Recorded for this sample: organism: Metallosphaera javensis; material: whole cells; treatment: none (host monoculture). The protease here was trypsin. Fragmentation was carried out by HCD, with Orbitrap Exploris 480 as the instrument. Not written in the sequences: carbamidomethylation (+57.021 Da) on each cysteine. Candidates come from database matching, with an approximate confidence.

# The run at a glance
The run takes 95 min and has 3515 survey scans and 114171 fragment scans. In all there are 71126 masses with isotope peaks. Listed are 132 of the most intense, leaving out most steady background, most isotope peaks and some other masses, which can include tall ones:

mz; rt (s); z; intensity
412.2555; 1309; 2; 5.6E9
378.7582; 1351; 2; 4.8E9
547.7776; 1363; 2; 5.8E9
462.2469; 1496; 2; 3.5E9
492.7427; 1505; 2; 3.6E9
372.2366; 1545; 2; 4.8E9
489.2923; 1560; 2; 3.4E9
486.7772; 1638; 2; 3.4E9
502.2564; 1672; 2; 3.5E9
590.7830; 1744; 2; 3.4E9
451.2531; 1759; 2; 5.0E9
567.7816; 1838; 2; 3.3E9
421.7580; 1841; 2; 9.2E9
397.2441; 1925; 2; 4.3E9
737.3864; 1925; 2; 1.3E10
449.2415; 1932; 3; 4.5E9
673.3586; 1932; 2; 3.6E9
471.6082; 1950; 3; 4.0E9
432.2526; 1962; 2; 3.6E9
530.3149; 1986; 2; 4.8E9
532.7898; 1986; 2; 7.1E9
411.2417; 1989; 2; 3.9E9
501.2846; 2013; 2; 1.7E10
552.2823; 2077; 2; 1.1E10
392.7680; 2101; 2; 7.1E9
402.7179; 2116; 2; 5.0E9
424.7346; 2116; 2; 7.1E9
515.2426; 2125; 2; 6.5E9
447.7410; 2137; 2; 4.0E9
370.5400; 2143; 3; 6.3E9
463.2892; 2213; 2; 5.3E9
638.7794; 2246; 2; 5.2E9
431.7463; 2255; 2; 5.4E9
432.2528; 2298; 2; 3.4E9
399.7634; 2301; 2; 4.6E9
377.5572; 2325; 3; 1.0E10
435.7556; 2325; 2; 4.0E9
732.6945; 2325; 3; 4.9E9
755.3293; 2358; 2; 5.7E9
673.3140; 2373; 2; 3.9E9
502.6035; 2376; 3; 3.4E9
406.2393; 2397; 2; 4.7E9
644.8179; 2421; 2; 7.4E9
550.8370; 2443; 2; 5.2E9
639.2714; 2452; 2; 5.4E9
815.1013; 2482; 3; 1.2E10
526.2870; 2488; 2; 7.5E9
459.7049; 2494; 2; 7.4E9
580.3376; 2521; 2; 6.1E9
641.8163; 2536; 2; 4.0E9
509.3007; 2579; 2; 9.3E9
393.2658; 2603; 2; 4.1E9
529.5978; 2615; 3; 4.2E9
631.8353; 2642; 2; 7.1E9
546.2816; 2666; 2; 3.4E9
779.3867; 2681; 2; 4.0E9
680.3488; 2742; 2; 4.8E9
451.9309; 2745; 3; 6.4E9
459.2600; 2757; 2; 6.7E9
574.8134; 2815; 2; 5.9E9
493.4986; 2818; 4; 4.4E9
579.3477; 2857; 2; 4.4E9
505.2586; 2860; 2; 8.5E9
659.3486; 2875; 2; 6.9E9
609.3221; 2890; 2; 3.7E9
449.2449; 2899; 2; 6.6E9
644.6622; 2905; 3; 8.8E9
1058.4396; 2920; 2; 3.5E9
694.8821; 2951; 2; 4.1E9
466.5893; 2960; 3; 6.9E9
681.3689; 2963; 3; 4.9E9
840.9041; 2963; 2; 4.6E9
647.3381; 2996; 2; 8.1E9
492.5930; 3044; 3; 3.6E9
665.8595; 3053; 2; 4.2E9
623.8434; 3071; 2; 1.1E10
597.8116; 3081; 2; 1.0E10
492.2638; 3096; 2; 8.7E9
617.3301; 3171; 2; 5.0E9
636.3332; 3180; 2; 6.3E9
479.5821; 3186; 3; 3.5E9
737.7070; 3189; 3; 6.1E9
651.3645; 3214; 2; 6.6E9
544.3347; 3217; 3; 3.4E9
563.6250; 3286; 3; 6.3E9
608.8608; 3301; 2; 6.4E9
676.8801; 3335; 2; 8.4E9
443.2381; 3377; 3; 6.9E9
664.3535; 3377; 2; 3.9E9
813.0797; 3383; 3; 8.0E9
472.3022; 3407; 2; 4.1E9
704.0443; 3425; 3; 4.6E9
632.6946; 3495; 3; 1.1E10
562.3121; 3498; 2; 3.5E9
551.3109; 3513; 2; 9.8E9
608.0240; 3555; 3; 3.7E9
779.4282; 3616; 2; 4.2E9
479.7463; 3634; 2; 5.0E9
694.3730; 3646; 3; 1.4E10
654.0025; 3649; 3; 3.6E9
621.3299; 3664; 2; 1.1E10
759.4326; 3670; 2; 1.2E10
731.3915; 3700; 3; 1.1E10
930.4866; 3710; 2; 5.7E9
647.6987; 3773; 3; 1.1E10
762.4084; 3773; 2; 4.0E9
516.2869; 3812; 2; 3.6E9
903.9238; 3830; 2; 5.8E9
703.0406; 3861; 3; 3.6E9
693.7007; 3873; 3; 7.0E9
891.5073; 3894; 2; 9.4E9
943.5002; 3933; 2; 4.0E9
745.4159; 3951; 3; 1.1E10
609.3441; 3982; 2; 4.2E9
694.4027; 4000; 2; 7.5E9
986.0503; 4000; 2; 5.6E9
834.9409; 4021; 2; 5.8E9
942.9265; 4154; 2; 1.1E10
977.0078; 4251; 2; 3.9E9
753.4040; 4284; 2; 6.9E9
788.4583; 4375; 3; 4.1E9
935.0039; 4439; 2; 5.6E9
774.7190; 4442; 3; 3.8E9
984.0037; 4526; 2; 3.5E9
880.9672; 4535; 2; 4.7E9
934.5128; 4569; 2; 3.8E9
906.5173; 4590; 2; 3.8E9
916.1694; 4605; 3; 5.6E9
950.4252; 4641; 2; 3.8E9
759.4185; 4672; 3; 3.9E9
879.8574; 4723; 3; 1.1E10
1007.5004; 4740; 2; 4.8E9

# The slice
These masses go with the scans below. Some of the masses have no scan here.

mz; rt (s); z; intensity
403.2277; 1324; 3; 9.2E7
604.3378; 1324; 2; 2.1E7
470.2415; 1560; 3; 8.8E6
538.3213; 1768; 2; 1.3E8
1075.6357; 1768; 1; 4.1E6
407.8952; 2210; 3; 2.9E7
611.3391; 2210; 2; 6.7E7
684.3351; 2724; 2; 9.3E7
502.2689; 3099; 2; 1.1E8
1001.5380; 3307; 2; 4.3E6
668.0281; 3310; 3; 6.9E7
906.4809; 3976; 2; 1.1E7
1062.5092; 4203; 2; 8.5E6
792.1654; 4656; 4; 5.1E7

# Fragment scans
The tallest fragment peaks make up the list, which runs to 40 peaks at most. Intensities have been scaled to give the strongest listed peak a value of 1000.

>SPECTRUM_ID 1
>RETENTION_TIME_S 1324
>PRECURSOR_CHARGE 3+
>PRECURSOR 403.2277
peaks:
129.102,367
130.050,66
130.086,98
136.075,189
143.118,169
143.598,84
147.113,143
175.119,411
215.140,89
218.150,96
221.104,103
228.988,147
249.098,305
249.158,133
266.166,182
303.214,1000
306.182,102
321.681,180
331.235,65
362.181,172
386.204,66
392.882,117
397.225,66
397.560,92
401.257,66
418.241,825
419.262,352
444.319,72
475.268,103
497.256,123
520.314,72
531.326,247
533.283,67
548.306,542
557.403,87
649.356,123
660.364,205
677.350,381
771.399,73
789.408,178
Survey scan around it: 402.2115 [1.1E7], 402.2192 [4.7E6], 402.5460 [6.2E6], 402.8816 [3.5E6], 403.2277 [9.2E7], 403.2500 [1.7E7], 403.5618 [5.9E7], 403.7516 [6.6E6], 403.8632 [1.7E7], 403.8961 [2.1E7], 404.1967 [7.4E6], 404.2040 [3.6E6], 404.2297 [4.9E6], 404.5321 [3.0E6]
Proposed sequence: K(+14.02)YLEEIDKR, 90%
Identified fragments:
m/z 175.119: y1
m/z 303.214: y2
m/z 418.241: y3
m/z 531.326: y4
m/z 266.166: y4++
m/z 660.364: y5
m/z 789.408: y6
m/z 533.283: y8++
m/z 306.182: b2
m/z 419.262: b3
m/z 548.306: b4
m/z 677.350: b5
m/z 143.598: y2-NH3++
m/z 321.681: y5-H2O++
m/z 771.399: y6-H2O
m/z 386.204: y6-H2O++
m/z 401.257: b3-H2O
m/z 520.314: a4
m/z 649.356: a5
m/z 397.225: parent-H2O+++
m/z 136.075: immonium Y
m/z 397.560: parent-H2O+++ isotope

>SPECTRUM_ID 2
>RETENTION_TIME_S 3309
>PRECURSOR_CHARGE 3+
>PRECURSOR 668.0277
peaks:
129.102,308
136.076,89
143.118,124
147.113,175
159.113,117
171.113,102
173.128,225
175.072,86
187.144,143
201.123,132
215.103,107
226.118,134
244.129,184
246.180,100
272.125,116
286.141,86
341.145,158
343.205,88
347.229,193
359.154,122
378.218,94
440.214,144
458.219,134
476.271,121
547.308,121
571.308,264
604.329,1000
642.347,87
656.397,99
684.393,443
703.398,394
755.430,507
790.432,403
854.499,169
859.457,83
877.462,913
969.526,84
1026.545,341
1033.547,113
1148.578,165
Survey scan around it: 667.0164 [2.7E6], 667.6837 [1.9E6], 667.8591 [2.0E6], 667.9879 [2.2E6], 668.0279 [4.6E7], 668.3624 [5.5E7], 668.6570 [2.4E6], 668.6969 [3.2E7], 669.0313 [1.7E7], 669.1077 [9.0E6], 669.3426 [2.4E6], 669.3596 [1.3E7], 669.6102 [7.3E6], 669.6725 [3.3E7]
Proposed sequence: DKVDLIAVDGVSSVGAETVK, 98%
Identified fragments:
m/z 147.113: y1
m/z 246.180: y2
m/z 347.229: y3
m/z 476.271: y4
m/z 547.308: y5
m/z 604.329: y6
m/z 703.398: y7
m/z 790.432: y8
m/z 877.462: y9
m/z 1033.547: y11
m/z 1148.578: y12
m/z 244.129: b2
m/z 458.219: b4
m/z 571.308: b5
m/z 684.393: b6
m/z 755.430: b7
m/z 378.218: b7++
m/z 854.499: b8
m/z 969.526: b9
m/z 1026.545: b10
m/z 129.102: y1-H2O
m/z 859.457: y9-H2O
m/z 226.118: b2-H2O
m/z 440.214: b4-H2O
m/z 656.397: a6
m/z 143.118: internal-AV-CO
m/z 171.113: internal-AV
m/z 173.128: internal-TV-CO
m/z 175.072: internal-SS
m/z 201.123: internal-TV
m/z 215.103: internal-VD
m/z 272.125: internal-VDG
m/z 286.141: internal-AVD
m/z 359.154: internal-DGVS

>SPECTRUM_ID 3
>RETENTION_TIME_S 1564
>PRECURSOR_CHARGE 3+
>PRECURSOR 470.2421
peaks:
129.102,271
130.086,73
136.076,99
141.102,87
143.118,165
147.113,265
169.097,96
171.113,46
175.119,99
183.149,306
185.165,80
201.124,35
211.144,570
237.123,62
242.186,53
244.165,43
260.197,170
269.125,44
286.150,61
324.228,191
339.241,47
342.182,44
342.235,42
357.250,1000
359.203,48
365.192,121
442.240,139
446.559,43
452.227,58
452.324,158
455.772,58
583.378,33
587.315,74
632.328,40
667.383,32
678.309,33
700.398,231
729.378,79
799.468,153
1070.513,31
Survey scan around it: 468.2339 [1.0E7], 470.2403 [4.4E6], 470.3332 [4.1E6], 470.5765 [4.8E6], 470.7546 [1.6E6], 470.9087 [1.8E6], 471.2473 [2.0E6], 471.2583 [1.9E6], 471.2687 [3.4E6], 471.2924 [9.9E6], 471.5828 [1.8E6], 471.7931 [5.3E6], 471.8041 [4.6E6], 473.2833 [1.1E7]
Proposed sequence: APAVYTKEEWSK, 90%
Identified fragments:
m/z 147.113: y1
m/z 678.309: y5
m/z 1070.513: y8
m/z 446.559: y11+++
m/z 169.097: b2
m/z 129.102: y1-H2O
m/z 130.086: y1-NH3
m/z 141.102: a2
m/z 136.076: immonium Y

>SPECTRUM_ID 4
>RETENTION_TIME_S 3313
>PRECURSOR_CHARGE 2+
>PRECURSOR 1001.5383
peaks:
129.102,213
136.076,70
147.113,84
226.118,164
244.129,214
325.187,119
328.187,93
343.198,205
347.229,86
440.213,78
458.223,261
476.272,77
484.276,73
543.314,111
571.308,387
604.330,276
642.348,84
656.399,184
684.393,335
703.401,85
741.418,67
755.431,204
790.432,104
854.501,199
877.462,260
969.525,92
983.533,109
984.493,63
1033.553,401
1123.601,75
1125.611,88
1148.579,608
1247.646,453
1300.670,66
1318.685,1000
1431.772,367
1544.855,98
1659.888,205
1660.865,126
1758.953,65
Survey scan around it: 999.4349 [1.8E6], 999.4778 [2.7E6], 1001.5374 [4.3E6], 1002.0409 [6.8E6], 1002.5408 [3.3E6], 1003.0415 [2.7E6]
Same neutral mass as scan 2, at another charge and at about the same time. Recurring here: that scan's y3, y4, y6, y7, y8, y9, y11 and y12.
Proposed sequence: DKVDLIAVDGVSSVGAETVK, 99%
Identified fragments:
m/z 147.113: y1
m/z 347.229: y3
m/z 476.272: y4
m/z 604.330: y6
m/z 703.401: y7
m/z 790.432: y8
m/z 877.462: y9
m/z 1033.553: y11
m/z 1148.579: y12
m/z 1247.646: y13
m/z 1318.685: y14
m/z 1431.772: y15
m/z 1544.855: y16
m/z 1659.888: y17
m/z 1758.953: y18
m/z 244.129: b2
m/z 343.198: b3
m/z 458.223: b4
m/z 571.308: b5
m/z 684.393: b6
m/z 755.431: b7
m/z 854.501: b8
m/z 969.525: b9
m/z 1125.611: b11
m/z 129.102: y1-H2O
m/z 1300.670: y14-H2O
m/z 226.118: b2-H2O
m/z 325.187: b3-H2O
m/z 440.213: b4-H2O
m/z 543.314: a5
m/z 656.399: a6
m/z 328.187: internal-VDL

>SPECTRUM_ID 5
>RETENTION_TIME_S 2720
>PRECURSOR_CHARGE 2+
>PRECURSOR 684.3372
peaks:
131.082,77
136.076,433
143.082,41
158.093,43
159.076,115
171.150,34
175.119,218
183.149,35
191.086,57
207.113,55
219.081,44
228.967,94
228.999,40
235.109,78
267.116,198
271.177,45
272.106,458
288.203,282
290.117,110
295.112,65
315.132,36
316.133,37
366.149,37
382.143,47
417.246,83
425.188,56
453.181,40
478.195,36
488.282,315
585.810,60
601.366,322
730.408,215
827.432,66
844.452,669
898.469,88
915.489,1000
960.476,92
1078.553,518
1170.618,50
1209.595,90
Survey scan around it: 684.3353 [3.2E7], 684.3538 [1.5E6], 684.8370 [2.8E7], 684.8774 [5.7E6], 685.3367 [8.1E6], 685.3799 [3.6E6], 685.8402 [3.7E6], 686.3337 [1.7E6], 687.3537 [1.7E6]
Proposed sequence: ASMYANEIAEIR, 98%
Identified fragments:
m/z 175.119: y1
m/z 288.203: y2
m/z 417.246: y3
m/z 488.282: y4
m/z 601.366: y5
m/z 730.408: y6
m/z 844.452: y7
m/z 915.489: y8
m/z 1078.553: y9
m/z 1209.595: y10
m/z 159.076: b2
m/z 290.117: b3
m/z 453.181: b4
m/z 158.093: y1-NH3
m/z 271.177: y2-NH3
m/z 827.432: y7-NH3
m/z 898.469: y8-NH3
m/z 272.106: b3-H2O
m/z 131.082: a2
m/z 425.188: a4
m/z 191.086: internal-SM-CO
m/z 207.113: internal-YA-CO
m/z 219.081: internal-SM
m/z 235.109: internal-YA
m/z 267.116: internal-MY-CO
m/z 295.112: internal-MY
m/z 315.132: internal-ANE
m/z 366.149: internal-MYA
m/z 382.143: internal-SMY
m/z 478.195: internal-YANE
m/z 136.076: immonium Y

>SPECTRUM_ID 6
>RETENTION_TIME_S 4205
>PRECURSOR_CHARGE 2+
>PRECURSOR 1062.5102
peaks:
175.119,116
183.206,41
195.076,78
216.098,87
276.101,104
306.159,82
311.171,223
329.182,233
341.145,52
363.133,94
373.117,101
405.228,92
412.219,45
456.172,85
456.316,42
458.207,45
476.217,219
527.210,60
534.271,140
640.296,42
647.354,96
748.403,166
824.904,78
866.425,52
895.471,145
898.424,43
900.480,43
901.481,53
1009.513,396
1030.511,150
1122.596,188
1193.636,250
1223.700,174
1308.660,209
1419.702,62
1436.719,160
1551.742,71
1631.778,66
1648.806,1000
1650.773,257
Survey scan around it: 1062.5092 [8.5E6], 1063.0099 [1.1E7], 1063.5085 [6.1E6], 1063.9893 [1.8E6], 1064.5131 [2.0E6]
Proposed sequence: ISQMPDQ(+0.98)EAINFTIEVMR isolated at M+1, 85%
Identified fragments:
m/z 175.119: y1
m/z 306.159: y2
m/z 405.228: y3
m/z 534.271: y4
m/z 647.354: y5
m/z 748.403: y6
m/z 895.471: y7
m/z 1009.513: y8
m/z 1122.596: y9
m/z 1193.636: y10
m/z 329.182: b3
m/z 311.171: b3-H2O

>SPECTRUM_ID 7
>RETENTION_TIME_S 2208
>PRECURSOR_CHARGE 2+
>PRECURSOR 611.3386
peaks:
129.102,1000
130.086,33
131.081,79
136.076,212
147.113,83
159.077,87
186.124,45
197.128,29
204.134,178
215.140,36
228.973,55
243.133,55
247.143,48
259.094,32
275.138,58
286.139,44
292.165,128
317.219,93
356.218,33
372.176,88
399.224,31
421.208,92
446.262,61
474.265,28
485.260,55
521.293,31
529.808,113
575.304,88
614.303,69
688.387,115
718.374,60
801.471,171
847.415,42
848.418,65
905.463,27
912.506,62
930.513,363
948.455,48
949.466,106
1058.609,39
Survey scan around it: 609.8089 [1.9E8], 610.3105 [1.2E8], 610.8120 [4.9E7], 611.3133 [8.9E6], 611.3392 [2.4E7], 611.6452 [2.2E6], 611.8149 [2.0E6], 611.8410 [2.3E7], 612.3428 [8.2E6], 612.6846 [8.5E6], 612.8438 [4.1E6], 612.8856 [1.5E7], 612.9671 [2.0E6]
Proposed sequence: YKELLEEIGK, 99%
Identified fragments:
m/z 147.113: y1
m/z 204.134: y2
m/z 317.219: y3
m/z 446.262: y4
m/z 575.304: y5
m/z 688.387: y6
m/z 801.471: y7
m/z 930.513: y8
m/z 1058.609: y9
m/z 529.808: y9++
m/z 292.165: b2
m/z 421.208: b3
m/z 905.463: b7
m/z 129.102: y1-H2O
m/z 130.086: y1-NH3
m/z 186.124: y2-H2O
m/z 912.506: y8-H2O
m/z 521.293: y9-NH3++
m/z 275.138: b2-NH3
m/z 215.140: internal-EL-CO
m/z 243.133: internal-EL
m/z 259.094: internal-EE
m/z 356.218: internal-ELL
m/z 372.176: internal-LEE
m/z 485.260: internal-ELLE
m/z 136.076: immonium Y

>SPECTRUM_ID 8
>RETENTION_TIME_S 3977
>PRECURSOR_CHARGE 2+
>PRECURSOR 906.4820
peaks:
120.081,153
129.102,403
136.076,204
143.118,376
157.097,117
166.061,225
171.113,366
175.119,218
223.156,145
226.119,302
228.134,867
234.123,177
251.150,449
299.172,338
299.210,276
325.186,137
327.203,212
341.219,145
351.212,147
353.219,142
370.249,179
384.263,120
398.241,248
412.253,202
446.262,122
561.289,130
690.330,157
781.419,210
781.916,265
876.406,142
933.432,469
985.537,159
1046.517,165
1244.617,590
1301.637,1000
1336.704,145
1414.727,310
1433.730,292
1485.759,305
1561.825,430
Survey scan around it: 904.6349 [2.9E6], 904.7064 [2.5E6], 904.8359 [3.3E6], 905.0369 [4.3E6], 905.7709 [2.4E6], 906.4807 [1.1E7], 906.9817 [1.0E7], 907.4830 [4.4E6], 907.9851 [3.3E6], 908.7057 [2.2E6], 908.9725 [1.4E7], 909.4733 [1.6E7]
Proposed sequence: AVGVALGPTLGWEDEGLK, 99%
Identified fragments:
m/z 446.262: y4
m/z 561.289: y5
m/z 690.330: y6
m/z 876.406: y7
m/z 933.432: y8
m/z 1046.517: y9
m/z 1244.617: y11
m/z 1301.637: y12
m/z 1414.727: y13
m/z 1485.759: y14
m/z 171.113: b2
m/z 228.134: b3
m/z 327.203: b4
m/z 398.241: b5
m/z 129.102: y1-H2O
m/z 299.210: y3-H2O
m/z 143.118: a2
m/z 157.097: internal-VG
m/z 341.219: internal-GVAL

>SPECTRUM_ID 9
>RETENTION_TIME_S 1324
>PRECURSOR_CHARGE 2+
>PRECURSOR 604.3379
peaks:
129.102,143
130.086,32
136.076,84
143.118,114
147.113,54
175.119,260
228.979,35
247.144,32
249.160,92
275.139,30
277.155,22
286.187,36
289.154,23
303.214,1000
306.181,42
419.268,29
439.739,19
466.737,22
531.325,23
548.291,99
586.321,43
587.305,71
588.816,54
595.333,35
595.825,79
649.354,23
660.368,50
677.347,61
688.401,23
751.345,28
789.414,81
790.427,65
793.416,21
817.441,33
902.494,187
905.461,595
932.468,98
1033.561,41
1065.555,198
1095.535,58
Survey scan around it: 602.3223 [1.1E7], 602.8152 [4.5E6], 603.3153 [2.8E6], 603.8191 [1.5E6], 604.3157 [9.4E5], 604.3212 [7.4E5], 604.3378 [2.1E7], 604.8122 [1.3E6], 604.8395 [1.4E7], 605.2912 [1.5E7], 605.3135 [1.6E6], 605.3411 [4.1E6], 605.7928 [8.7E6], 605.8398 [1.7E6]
The same neutral mass as scan 1, in a different charge state and at about the same time. Shared peaks include that scan's b2, b3, b5, y1, y2, y4, y5 and y6.
Proposed sequence: K(+14.02)YLEEIDKR, 90%
Identified fragments:
m/z 175.119: y1
m/z 303.214: y2
m/z 531.325: y4
m/z 660.368: y5
m/z 789.414: y6
m/z 902.494: y7
m/z 1065.555: y8
m/z 306.181: b2
m/z 419.268: b3
m/z 677.347: b5
m/z 790.427: b6
m/z 905.461: b7
m/z 1033.561: b8
m/z 286.187: y2-NH3
m/z 289.154: b2-NH3
m/z 649.354: a5
m/z 595.333: parent-H2O++
m/z 595.825: parent-NH3++
m/z 249.160: internal-YL-CO
m/z 277.155: internal-YL
m/z 136.076: immonium Y

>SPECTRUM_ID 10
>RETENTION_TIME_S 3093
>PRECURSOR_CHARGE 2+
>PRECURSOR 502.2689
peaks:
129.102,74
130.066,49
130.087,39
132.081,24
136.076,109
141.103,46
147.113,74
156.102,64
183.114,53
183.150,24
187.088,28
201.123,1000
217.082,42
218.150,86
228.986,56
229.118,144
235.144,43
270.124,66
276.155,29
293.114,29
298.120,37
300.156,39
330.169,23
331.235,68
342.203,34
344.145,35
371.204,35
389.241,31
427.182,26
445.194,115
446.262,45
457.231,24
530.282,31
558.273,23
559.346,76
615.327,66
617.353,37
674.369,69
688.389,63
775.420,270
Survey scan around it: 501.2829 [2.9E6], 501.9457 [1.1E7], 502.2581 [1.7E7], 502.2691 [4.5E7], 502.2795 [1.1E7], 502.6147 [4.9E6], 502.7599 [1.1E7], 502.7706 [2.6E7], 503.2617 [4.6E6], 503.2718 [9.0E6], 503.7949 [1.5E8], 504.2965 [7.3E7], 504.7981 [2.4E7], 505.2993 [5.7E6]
Proposed sequence: no reliable match

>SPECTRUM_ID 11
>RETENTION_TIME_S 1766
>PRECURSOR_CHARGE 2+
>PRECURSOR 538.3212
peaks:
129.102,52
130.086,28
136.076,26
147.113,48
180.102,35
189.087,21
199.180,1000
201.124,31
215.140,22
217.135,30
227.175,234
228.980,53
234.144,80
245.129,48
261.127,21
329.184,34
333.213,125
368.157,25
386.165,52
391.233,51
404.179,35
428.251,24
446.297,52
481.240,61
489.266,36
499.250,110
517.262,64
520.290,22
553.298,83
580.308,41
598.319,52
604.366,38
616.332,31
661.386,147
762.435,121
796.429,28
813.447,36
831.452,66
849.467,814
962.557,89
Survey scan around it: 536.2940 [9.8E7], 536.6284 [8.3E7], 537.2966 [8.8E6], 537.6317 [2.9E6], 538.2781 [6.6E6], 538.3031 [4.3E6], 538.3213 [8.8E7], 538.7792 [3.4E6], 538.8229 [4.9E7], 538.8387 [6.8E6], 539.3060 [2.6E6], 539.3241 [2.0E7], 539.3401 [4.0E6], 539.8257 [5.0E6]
Proposed sequence: IISTGGTIVSK, 99%
Identified fragments:
m/z 147.113: y1
m/z 234.144: y2
m/z 333.213: y3
m/z 446.297: y4
m/z 604.366: y6
m/z 661.386: y7
m/z 762.435: y8
m/z 849.467: y9
m/z 962.557: y10
m/z 227.175: b2
m/z 129.102: y1-H2O
m/z 130.086: y1-NH3
m/z 831.452: y9-H2O
m/z 199.180: a2
m/z 189.087: internal-ST
m/z 201.124: internal-IS
m/z 215.140: internal-TI
m/z 329.184: internal-GGTI

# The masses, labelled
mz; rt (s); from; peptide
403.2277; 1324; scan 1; K(+14.02)YLEEIDKR
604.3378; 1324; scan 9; K(+14.02)YLEEIDKR
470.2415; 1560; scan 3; APAVYTKEEWSK
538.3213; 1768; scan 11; IISTGGTIVSK
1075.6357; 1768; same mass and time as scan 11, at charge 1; IISTGGTIVSK
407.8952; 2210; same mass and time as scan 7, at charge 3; YKELLEEIGK
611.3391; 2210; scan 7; YKELLEEIGK
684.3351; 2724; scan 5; ASMYANEIAEIR
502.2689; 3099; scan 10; unknown
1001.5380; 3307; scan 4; DKVDLIAVDGVSSVGAETVK
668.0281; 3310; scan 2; DKVDLIAVDGVSSVGAETVK
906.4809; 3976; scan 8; AVGVALGPTLGWEDEGLK
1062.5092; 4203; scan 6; ISQMPDQ(+0.98)EAINFTIEVMR isolated at M+1
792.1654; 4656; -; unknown